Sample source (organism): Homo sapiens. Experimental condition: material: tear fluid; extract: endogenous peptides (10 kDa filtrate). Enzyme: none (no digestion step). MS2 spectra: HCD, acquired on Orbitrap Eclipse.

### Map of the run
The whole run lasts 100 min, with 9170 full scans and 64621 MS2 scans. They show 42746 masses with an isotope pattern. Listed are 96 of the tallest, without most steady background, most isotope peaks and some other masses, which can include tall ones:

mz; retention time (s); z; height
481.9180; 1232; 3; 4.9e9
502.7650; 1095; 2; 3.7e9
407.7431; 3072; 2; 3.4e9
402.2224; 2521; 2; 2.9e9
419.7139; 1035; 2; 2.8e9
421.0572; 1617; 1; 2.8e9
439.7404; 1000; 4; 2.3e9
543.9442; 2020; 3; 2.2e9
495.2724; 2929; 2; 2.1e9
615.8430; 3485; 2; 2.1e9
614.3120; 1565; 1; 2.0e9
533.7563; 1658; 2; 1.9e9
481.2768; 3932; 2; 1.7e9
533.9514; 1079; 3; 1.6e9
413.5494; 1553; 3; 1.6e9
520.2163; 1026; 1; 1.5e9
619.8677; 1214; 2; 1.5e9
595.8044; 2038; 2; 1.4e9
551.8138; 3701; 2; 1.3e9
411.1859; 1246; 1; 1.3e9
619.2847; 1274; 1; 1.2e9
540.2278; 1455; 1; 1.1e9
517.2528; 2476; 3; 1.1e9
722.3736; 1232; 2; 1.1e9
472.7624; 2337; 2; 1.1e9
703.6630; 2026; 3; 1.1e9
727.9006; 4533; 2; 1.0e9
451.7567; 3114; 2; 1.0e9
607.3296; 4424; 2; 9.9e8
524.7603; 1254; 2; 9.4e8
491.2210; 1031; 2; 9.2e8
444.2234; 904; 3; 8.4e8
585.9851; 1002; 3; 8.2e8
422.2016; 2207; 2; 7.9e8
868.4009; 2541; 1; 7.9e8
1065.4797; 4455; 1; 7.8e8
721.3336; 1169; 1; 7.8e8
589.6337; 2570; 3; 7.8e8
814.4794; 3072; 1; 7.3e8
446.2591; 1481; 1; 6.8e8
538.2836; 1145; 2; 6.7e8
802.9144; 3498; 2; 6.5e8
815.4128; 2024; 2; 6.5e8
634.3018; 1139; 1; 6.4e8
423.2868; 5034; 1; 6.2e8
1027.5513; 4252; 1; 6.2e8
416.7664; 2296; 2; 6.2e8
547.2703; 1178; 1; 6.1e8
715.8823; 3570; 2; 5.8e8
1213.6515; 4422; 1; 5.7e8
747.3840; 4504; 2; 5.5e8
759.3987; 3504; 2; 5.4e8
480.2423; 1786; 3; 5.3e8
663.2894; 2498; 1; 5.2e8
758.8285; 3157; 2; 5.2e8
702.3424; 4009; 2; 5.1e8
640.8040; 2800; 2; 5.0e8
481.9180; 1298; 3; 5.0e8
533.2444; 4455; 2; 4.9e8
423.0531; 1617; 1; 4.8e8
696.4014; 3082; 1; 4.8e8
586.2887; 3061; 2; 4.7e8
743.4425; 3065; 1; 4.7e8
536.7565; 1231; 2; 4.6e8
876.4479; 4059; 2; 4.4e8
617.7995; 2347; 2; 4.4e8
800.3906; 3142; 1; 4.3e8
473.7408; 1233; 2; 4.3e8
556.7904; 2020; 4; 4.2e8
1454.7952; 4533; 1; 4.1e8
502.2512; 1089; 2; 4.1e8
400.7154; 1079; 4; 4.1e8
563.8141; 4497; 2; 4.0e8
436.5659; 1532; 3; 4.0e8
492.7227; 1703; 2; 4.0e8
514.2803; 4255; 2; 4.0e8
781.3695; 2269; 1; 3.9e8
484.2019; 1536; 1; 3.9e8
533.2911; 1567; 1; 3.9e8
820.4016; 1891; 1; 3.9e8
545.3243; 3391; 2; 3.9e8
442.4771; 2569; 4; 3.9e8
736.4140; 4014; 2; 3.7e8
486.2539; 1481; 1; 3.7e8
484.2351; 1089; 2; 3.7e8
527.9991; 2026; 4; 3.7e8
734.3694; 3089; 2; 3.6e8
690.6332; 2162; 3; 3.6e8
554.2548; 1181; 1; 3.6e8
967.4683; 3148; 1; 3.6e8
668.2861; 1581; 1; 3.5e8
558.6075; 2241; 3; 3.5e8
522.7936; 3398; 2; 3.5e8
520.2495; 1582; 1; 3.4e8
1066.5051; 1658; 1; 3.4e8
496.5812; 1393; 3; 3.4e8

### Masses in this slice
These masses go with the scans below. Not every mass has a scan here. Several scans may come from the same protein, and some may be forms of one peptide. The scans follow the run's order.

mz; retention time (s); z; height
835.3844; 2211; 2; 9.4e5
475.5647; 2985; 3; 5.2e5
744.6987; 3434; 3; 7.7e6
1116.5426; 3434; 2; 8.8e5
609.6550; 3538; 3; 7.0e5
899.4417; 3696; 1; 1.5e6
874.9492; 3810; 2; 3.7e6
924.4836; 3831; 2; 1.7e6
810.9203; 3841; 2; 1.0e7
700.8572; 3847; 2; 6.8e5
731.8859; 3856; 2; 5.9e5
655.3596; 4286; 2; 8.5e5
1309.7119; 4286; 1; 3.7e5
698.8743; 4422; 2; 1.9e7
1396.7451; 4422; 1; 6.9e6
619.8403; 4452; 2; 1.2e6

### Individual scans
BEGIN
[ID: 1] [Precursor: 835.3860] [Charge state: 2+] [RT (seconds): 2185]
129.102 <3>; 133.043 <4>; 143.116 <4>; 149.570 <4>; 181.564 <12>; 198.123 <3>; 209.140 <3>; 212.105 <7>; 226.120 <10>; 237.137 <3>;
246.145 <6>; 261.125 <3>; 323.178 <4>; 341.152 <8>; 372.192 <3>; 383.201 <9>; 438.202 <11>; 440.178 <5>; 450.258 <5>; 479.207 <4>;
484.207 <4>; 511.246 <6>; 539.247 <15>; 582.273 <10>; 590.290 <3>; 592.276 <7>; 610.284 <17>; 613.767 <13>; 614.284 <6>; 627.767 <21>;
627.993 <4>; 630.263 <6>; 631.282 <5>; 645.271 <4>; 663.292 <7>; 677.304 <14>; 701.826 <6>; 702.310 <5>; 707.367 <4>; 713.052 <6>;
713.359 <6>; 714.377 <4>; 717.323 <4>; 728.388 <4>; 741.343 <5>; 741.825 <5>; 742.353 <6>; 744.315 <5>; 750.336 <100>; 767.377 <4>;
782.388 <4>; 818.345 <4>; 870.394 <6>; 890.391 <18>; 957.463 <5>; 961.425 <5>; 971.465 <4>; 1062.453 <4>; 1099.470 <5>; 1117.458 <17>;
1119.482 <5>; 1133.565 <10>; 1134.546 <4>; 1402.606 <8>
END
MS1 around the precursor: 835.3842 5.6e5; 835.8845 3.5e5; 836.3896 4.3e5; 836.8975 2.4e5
Assignment: AVPPQDTAPYSC[Carbamidomethyl]HVQ
Probability: 99%
From: Zinc-alpha-2-glycoprotein (AZGP1, P25311)
Peak identities: y2+ (246.145); y3+ (383.201); y5+ (630.263); y7+ (890.391); y8+ (961.425); y9+ (1062.453); y12+ (1402.606); y13++ (750.336); y13-NH3++ (741.825); b6-H2O+ (590.290); a2+ (143.116); int. PPQDT (539.247); int. PPQDTA (610.284); int. PYSC[Carbamidomethyl]HV (744.315); immonium C(cam) (133.043)

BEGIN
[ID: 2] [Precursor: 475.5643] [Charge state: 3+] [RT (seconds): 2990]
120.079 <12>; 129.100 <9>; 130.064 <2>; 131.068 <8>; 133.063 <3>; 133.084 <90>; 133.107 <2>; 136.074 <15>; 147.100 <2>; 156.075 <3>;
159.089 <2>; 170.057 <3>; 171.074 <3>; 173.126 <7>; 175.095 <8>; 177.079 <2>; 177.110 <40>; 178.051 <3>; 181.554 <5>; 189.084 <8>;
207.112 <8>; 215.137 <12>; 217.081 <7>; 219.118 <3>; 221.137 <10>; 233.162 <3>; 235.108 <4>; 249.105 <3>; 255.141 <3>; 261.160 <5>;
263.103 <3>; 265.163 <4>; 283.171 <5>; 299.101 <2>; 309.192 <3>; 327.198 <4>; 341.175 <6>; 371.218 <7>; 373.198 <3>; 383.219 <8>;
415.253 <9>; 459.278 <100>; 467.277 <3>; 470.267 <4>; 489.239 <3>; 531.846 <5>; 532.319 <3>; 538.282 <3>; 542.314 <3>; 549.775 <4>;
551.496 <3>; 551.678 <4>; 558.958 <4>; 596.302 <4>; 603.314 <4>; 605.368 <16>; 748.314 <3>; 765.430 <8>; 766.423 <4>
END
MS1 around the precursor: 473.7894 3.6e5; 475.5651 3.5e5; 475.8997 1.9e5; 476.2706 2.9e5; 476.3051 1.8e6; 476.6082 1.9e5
Assignment: AYDFYPGKIDVH
Probability: 90%
From: Zinc-alpha-2-glycoprotein (AZGP1, P25311)
Peak identities: y1+ (156.075); y2+ (255.141); y7+ (765.430); y7++ (383.219); y9++ (538.282); b2+ (235.108); a2+ (207.112); immonium F (120.079); immonium Y (136.074)

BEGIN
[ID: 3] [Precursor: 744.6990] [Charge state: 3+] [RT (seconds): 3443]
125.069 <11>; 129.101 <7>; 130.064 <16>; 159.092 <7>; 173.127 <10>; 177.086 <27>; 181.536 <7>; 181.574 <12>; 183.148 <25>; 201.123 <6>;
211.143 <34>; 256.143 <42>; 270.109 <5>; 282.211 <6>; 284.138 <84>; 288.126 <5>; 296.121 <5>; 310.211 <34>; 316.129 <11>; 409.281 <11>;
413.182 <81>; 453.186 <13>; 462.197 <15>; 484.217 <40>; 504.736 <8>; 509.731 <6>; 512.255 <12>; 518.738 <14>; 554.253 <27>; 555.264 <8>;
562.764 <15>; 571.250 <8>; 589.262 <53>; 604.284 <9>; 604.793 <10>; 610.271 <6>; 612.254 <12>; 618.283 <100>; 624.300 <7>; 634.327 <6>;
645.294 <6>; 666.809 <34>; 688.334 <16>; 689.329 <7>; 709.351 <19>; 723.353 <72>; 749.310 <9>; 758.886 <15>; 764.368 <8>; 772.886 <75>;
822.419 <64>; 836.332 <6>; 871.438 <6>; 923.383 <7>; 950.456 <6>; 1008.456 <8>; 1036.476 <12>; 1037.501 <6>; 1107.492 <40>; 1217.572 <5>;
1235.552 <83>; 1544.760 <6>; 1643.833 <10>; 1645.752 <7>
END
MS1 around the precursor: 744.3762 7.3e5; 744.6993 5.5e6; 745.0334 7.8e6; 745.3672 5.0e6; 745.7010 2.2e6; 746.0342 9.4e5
Assignment: SC[Carbamidomethyl]HVQHSSLAQPLVVPWEAS
Probability: 99%
From: Zinc-alpha-2-glycoprotein (AZGP1, P25311)
Peak identities: y2+ (177.086); y5+ (589.262); y6+ (688.334); b5+ (612.254); b6+ (749.310); b7+ (836.332); b8+ (923.383); b8++ (462.197); b9+ (1036.476); b9++ (518.738); b10+ (1107.492); b10++ (554.253); b11+ (1235.552); b11++ (618.283); b12++ (666.809); b13++ (723.353); b14+ (1544.760); b14++ (772.886); b15+ (1643.833); b15++ (822.419); y5-H2O+ (571.250); b8-H2O++ (453.186); b9-H2O++ (509.731); b11-H2O+ (1217.572); b14-NH3++ (764.368); int. SL-CO (173.127); int. PL-CO (183.148); int. SL (201.123); int. PL (211.143); int. PW-CO (256.143); int. PW (284.138); int. PLV (310.211); int. WE (316.129); int. PLVV (409.281); int. PWE (413.182); int. PWEA (484.217); immonium W (159.092)

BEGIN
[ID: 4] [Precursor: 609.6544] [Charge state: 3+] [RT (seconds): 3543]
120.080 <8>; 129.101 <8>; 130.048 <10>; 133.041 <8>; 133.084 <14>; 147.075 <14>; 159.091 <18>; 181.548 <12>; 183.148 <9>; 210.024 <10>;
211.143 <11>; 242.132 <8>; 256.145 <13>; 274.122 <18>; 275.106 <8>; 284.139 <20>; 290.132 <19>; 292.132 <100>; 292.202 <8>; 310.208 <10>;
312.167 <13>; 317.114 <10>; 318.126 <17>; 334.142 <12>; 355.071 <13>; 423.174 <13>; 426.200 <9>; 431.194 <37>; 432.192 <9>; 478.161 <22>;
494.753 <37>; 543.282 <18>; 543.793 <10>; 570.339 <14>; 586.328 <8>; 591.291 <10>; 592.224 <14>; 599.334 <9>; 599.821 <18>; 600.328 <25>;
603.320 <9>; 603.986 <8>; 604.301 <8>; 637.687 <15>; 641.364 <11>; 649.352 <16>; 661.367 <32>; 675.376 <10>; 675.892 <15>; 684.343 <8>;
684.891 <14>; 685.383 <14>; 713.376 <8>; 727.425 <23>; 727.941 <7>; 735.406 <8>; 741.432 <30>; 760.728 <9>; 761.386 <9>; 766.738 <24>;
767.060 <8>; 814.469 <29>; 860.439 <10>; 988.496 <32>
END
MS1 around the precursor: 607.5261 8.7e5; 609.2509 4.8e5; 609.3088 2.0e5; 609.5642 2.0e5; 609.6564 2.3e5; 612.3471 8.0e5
Assignment: HVQHSSLAQPLVVPWE
Probability: 90%
From: Zinc-alpha-2-glycoprotein (AZGP1, P25311)
Peak identities: y2+ (334.142); y3+ (431.194); b8+ (860.439); b9+ (988.496); b9++ (494.753); b10++ (543.282); b11++ (599.821); b12++ (649.352); y1-H2O+ (130.048); parent-NH3+++ (603.986); immonium W (159.091); b11++ iso1 (600.328)

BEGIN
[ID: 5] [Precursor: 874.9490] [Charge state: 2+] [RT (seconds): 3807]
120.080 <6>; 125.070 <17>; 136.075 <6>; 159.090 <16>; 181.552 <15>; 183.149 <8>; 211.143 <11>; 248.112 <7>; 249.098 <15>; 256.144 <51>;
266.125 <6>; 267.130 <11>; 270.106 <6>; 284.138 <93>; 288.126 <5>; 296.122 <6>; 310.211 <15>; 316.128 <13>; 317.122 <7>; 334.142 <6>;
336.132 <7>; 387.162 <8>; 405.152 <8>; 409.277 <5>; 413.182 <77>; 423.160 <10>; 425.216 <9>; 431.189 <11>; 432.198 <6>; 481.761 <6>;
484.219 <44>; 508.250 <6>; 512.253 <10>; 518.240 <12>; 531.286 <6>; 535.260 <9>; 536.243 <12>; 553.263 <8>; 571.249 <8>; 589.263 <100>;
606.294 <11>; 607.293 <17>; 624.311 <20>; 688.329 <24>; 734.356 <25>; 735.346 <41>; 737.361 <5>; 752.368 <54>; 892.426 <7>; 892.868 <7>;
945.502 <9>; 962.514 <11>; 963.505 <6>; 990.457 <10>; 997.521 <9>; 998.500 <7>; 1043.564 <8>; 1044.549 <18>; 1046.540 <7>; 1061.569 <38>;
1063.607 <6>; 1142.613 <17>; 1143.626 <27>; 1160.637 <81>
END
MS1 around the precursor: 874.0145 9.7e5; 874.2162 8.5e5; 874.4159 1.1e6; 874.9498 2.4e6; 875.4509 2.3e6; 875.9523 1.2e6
Relative to scan 3, this peptide measures about 483.19 Da lighter. The peaks in common include that scan's y5+ and y6+. Moved by the same mass, divided by the ion's charge: that scan's b6+ to 266.125 (b2+ here), b10+ to 624.311 (b6+ here), b11+ to 752.368 (b7+ here), b12++ to 425.216 (b8++ here), b13++ to 481.761 (b9++ here).
Assignment: QHSSLAQPLVVPWEAS
Probability: 99%
From: Zinc-alpha-2-glycoprotein (AZGP1, P25311)
Peak identities: y5+ (589.263); y6+ (688.329); y9+ (997.521); b2+ (266.125); b5+ (553.263); b6+ (624.311); b7+ (752.368); b8++ (425.216); b9+ (962.514); b9++ (481.761); b10+ (1061.569); b10++ (531.286); b11+ (1160.637); y5-H2O+ (571.249); b2-H2O+ (248.112); b2-NH3+ (249.098); b3-NH3+ (336.132); b4-NH3+ (423.160); b5-H2O+ (535.260); b5-NH3+ (536.243); b6-H2O+ (606.294); b6-NH3+ (607.293); b7-H2O+ (734.356); b7-NH3+ (735.346); b10-H2O+ (1043.564); b10-NH3+ (1044.549); b11-H2O+ (1142.613); b11-NH3+ (1143.626); int. PL-CO (183.149); int. PL (211.143); int. PW-CO (256.144); int. PW (284.138); int. PLV (310.211); int. WE (316.128); int. PLVV (409.277); int. PWE (413.182); int. PWEA (484.219); int. VPWE (512.253); immonium W (159.090)

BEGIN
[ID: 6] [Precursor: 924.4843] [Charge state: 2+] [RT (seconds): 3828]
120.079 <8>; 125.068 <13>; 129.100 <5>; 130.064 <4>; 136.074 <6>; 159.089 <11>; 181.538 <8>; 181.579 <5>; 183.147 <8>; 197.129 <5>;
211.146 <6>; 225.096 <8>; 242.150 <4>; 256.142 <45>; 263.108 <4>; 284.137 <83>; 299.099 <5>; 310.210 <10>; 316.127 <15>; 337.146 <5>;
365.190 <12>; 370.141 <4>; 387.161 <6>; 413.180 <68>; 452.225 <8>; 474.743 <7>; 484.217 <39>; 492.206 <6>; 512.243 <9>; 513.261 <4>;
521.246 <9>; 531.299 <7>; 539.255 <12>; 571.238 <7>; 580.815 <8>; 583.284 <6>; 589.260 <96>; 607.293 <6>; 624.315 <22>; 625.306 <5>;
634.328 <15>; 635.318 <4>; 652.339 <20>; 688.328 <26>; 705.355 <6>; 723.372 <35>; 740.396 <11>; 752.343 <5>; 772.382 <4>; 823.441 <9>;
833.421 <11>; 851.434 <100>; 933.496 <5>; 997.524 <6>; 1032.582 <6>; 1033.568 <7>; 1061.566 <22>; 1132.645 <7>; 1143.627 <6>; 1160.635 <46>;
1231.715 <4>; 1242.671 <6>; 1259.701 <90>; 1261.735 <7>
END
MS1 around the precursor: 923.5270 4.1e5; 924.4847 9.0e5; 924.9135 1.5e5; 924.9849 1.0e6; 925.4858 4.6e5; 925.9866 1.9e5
Against scan 5, this peptide measures about 99.07 Da heavier. Recurring here: scan 5's y5+, y6+ and y9+. Moved by the same mass, divided by the ion's charge: scan 5's b2+ to 365.190 (b3+ here), b5+ to 652.339 (b6+ here), b6+ to 723.372 (b7+ here), b7+ to 851.434 (b8+ here), b8++ to 474.743 (b9++ here).
Assignment: VQHSSLAQPLVVPWEAS
Probability: 99%
From: Zinc-alpha-2-glycoprotein (AZGP1, P25311)
Peak identities: y4+ (492.206); y5+ (589.260); y6+ (688.328); y9+ (997.524); b3+ (365.190); b4+ (452.225); b5+ (539.255); b6+ (652.339); b7+ (723.372); b8+ (851.434); b9++ (474.743); b10+ (1061.566); b11+ (1160.635); b11++ (580.815); b12+ (1259.701); y5-H2O+ (571.238); b5-H2O+ (521.246); b6-H2O+ (634.328); b6-NH3+ (635.318); b7-H2O+ (705.355); b8-H2O+ (833.421); b11-NH3+ (1143.627); b12-NH3+ (1242.671); a8+ (823.441); a10+ (1033.568); a11+ (1132.645); a12+ (1231.715); int. VP (197.129); int. HS (225.096); int. PW-CO (256.142); int. PW (284.137); int. PLV (310.210); int. WE (316.127); int. PWE (413.180); int. PWEA (484.217); immonium W (159.089)

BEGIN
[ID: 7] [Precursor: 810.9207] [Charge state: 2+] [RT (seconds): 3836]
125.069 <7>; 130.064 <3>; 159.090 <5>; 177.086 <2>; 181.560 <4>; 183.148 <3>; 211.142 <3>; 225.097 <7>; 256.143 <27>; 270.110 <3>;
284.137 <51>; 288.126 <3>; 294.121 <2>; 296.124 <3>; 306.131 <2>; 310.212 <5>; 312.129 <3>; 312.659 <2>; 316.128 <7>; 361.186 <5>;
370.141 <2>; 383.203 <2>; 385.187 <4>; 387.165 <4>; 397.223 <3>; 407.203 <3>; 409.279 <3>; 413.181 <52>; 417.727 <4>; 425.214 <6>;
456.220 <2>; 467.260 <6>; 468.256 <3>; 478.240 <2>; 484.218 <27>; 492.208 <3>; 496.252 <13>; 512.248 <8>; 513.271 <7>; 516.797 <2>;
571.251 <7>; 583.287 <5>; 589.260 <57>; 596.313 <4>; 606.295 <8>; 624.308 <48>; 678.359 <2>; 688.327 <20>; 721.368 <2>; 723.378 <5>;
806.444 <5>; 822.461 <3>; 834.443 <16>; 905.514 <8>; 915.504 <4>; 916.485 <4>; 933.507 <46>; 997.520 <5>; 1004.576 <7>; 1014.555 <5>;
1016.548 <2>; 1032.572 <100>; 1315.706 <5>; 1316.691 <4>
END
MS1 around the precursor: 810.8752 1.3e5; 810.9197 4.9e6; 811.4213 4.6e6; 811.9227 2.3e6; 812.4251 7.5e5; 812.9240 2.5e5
Compared with scan 5, the neutral mass is about 128.06 Da lighter. Shared peaks include that scan's y5+, y6+ and y9+. Moved by the same mass, divided by the ion's charge: scan 5's b5+ to 425.214 (b4+ here), b6+ to 496.252 (b5+ here), b7+ to 624.308 (b6+ here), b8++ to 361.186 (b7++ here), b9+ to 834.443 (b8+ here).
Assignment: HSSLAQPLVVPWEAS
Probability: 99%
From: Zinc-alpha-2-glycoprotein (AZGP1, P25311)
Peak identities: y2+ (177.086); y3+ (306.131); y4+ (492.208); y5+ (589.260); y6+ (688.327); y9+ (997.520); b2+ (225.097); b3+ (312.129); b4+ (425.214); b5+ (496.252); b6+ (624.308); b7+ (721.368); b7++ (361.186); b8+ (834.443); b8++ (417.727); b9+ (933.507); b9++ (467.260); b10+ (1032.572); b10++ (516.797); b12+ (1315.706); y5-H2O+ (571.251); b3-H2O+ (294.121); b4-H2O+ (407.203); b5-H2O+ (478.240); b6-H2O+ (606.295); b9-H2O+ (915.504); b9-NH3+ (916.485); b10-H2O+ (1014.555); a3+ (284.137); a5+ (468.256); a6+ (596.313); a8+ (806.444); a9+ (905.514); int. PL-CO (183.148); int. PL (211.142); int. PLV (310.212); int. WE (316.128); int. WEA (387.165); int. PLVV (409.279); int. PWE (413.181); int. PWEA (484.218); int. VPWE (512.248); immonium W (159.090)

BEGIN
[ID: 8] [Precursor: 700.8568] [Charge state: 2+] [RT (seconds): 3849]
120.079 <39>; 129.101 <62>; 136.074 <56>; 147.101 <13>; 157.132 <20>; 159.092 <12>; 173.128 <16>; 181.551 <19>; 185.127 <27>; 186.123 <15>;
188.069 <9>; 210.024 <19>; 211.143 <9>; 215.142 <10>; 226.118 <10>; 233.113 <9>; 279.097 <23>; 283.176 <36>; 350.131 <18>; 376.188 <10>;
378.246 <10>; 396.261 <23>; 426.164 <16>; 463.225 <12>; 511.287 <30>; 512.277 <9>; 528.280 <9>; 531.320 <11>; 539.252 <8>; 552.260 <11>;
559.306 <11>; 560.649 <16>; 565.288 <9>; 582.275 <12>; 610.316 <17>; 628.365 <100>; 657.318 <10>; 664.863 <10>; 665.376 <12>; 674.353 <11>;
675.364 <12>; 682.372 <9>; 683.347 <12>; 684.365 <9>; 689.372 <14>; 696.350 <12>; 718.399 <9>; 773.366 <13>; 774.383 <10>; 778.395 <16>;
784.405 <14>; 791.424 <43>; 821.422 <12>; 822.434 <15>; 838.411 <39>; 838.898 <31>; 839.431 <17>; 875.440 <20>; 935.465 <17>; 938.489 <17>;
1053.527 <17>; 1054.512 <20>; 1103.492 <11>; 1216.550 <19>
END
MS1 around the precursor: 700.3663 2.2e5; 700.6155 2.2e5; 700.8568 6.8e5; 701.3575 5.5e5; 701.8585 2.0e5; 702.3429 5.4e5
Assignment: LAYDFYPGKIDV
Probability: 99%
From: Zinc-alpha-2-glycoprotein (AZGP1, P25311)
Peak identities: y2+ (233.113); y5+ (531.320); y6+ (628.365); y7+ (791.424); y8+ (938.489); y9+ (1053.527); b2+ (185.127); b4+ (463.225); b6+ (773.366); a2+ (157.132); int. PGK (283.176); int. AYD (350.131); int. PGKI (396.261); int. YDF (426.164); int. PGKID (511.287); immonium F (120.079); immonium Y (136.074)

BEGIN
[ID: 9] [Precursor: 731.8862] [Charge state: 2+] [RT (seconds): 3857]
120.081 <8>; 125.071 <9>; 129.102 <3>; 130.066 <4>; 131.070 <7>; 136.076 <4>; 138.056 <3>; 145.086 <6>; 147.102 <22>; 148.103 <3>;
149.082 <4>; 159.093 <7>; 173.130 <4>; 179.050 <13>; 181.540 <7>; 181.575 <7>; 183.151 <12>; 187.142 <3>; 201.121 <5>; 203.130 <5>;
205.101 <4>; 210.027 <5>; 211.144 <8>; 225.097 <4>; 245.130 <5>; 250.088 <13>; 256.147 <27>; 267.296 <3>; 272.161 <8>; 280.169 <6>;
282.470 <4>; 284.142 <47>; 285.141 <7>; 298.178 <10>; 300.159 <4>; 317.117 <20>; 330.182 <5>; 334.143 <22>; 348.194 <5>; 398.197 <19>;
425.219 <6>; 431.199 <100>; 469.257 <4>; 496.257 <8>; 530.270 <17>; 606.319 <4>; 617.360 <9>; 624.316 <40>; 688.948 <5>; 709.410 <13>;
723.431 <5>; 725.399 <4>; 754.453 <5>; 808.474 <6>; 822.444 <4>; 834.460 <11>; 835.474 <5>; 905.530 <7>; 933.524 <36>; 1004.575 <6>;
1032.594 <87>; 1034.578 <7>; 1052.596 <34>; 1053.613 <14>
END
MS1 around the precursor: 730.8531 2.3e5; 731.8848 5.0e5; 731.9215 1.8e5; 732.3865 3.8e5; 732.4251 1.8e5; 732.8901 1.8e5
Against scan 7, this peptide measures about 158.07 Da lighter. Shared peaks include scan 7's b4+, b5+, b6+, b8+, b9+ and b10+. Shifted by that mass: scan 7's y4+ to 334.143 (y2+ here), y5+ to 431.199 (y3+ here), y6+ to 530.270 (y4+ here).
Assignment: HSSLAQPLVVPWE
Probability: 99%
From: Zinc-alpha-2-glycoprotein (AZGP1, P25311)
Peak identities: y2+ (334.143); y3+ (431.199); y4+ (530.270); b4+ (425.219); b5+ (496.257); b6+ (624.316); b8+ (834.460); b9+ (933.524); b10+ (1032.594); a9+ (905.530); int. PL-CO (183.151); int. PL (211.144); int. PW-CO (256.147); int. SLA (272.161); int. PW (284.142); immonium W (159.093)

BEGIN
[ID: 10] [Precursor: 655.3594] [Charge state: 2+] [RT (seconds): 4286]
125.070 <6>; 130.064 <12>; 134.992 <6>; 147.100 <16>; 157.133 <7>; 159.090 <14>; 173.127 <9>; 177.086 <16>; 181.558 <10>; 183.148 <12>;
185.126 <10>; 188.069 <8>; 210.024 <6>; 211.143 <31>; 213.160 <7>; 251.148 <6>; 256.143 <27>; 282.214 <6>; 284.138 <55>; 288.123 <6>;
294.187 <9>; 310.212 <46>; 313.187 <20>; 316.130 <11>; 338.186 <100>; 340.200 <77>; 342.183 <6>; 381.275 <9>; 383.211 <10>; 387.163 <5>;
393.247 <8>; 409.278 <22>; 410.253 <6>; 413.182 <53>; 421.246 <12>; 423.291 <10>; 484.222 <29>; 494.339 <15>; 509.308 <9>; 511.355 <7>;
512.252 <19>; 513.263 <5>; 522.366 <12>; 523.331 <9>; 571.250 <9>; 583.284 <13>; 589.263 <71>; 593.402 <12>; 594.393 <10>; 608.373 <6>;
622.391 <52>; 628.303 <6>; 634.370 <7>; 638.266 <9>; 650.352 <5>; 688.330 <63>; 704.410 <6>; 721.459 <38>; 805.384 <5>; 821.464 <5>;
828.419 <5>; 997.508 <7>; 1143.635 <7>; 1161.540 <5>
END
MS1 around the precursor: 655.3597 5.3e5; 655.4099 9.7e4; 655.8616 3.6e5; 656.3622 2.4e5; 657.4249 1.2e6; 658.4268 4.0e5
Compared with scan 7, this peptide measures about 311.12 Da lighter. Recurring here: scan 7's y2+, y5+ and y6+. Moved by the same mass: that scan's b5+ to 185.126 (b2+ here), b6+ to 313.187 (b3+ here), b8+ to 523.331 (b5+ here), b9+ to 622.391 (b6+ here), b10+ to 721.459 (b7+ here).
Assignment: LAQPLVVPWEAS
Probability: 99%
From: Zinc-alpha-2-glycoprotein (AZGP1, P25311)
Peak identities: y2+ (177.086); y5+ (589.263); y6+ (688.330); b2+ (185.126); b3+ (313.187); b5+ (523.331); b6+ (622.391); b7+ (721.459); y3-H2O+ (288.123); y5-H2O+ (571.250); a2+ (157.133); a6+ (594.393); int. PLV (310.212); int. WEA (387.163); int. PLVV (409.278); int. PWE (413.182); int. PWEA (484.222); int. VPWE (512.252); immonium W (159.090)

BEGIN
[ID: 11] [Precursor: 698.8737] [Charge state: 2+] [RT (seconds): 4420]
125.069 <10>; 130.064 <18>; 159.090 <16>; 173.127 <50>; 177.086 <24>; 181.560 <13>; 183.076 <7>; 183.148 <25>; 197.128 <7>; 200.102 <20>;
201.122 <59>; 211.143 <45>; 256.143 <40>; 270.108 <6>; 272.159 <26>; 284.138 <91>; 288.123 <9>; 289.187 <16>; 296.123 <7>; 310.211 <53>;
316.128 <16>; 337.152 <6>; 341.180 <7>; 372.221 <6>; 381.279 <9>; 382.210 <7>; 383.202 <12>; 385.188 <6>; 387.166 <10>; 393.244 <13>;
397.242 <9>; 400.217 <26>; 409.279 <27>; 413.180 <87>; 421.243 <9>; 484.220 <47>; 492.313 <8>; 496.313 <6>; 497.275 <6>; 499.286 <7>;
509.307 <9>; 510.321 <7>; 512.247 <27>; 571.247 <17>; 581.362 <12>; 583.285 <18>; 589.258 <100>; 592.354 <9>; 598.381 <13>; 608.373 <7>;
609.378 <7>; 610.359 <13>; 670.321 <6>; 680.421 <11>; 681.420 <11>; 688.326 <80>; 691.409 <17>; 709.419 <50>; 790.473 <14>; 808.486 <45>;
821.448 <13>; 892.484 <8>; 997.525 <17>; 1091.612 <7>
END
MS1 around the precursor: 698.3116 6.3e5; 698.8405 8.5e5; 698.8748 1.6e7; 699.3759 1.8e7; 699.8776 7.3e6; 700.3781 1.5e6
Against scan 10, the neutral mass is about 87.03 Da heavier. Recurring here: scan 10's y2+, y5+ and y6+. Moved by the same mass: scan 10's b2+ to 272.159 (b3+ here), b3+ to 400.217 (b4+ here), b6+ to 709.419 (b7+ here), b7+ to 808.486 (b8+ here).
Assignment: SLAQPLVVPWEAS
Probability: 99%
From: Zinc-alpha-2-glycoprotein (AZGP1, P25311)
Peak identities: y2+ (177.086); y5+ (589.258); y6+ (688.326); y9+ (997.525); b2+ (201.122); b3+ (272.159); b4+ (400.217); b7+ (709.419); b8+ (808.486); b10+ (1091.612); y5-H2O+ (571.247); y6-H2O+ (670.321); b4-H2O+ (382.210); b7-H2O+ (691.409); b8-H2O+ (790.473); a2+ (173.127); a4+ (372.221); a7+ (681.420); int. PL-CO (183.148); int. VP (197.128); int. AQ (200.102); int. PL (211.143); int. PW-CO (256.143); int. PW (284.138); int. PLV (310.211); int. WE (316.128); int. VPW (383.202); int. WEA (387.166); int. PLVV (409.279); int. PWE (413.180); int. VPWE (512.247); immonium W (159.090)

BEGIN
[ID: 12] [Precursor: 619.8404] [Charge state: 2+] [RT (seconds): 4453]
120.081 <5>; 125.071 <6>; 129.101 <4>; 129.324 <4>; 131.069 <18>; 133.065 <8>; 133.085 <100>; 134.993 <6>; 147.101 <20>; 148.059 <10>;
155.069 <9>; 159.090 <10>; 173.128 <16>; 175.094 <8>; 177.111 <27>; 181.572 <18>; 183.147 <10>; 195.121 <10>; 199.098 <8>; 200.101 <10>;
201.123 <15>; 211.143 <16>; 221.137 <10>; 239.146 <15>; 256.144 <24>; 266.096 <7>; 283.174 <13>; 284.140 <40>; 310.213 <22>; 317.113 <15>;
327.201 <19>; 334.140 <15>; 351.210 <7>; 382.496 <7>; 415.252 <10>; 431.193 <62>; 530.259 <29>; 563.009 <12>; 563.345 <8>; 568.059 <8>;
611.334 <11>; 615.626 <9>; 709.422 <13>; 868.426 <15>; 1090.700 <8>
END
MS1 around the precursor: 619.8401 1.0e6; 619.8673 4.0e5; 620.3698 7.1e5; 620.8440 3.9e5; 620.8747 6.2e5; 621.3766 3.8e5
Relative to scan 11, this peptide measures about 158.07 Da lighter. Recurring here: scan 11's b2+ and b7+. Shifted by that mass: that scan's y5+ to 431.193 (y3+ here), y6+ to 530.259 (y4+ here).
Assignment: SLAQPLVVPWE
Probability: 95%
From: Zinc-alpha-2-glycoprotein (AZGP1, P25311)
Peak identities: y1+ (148.059); y2+ (334.140); y3+ (431.193); y4+ (530.259); b2+ (201.123); b7+ (709.422); a2+ (173.128); parent-NH3++ (611.334); int. PLV (310.213); immonium W (159.090)

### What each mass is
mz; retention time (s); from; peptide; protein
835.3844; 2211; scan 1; AVPPQDTAPYSC[Carbamidomethyl]HVQ; AZGP1
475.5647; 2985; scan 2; AYDFYPGKIDVH; AZGP1
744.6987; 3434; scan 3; SC[Carbamidomethyl]HVQHSSLAQPLVVPWEAS; AZGP1
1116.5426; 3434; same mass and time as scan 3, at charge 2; SC[Carbamidomethyl]HVQHSSLAQPLVVPWEAS; AZGP1
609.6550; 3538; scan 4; HVQHSSLAQPLVVPWE; AZGP1
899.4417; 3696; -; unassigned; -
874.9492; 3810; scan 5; QHSSLAQPLVVPWEAS; AZGP1
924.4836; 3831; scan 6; VQHSSLAQPLVVPWEAS; AZGP1
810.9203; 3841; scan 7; HSSLAQPLVVPWEAS; AZGP1
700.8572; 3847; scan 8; LAYDFYPGKIDV; AZGP1
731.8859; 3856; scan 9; HSSLAQPLVVPWE; AZGP1
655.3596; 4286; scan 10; LAQPLVVPWEAS; AZGP1
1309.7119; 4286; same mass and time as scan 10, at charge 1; LAQPLVVPWEAS; AZGP1
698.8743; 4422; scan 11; SLAQPLVVPWEAS; AZGP1
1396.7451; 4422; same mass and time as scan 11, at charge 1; SLAQPLVVPWEAS; AZGP1
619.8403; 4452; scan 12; SLAQPLVVPWE; AZGP1

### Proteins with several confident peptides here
- Scans 1, 2, 3, 4, 5, 6, 7, 8, 9, 10, 11 and 12: 12 peptides of Zinc-alpha-2-glycoprotein (AZGP1, P25311). These scans cover residues 226-238 and 269-298 of its 298 residues.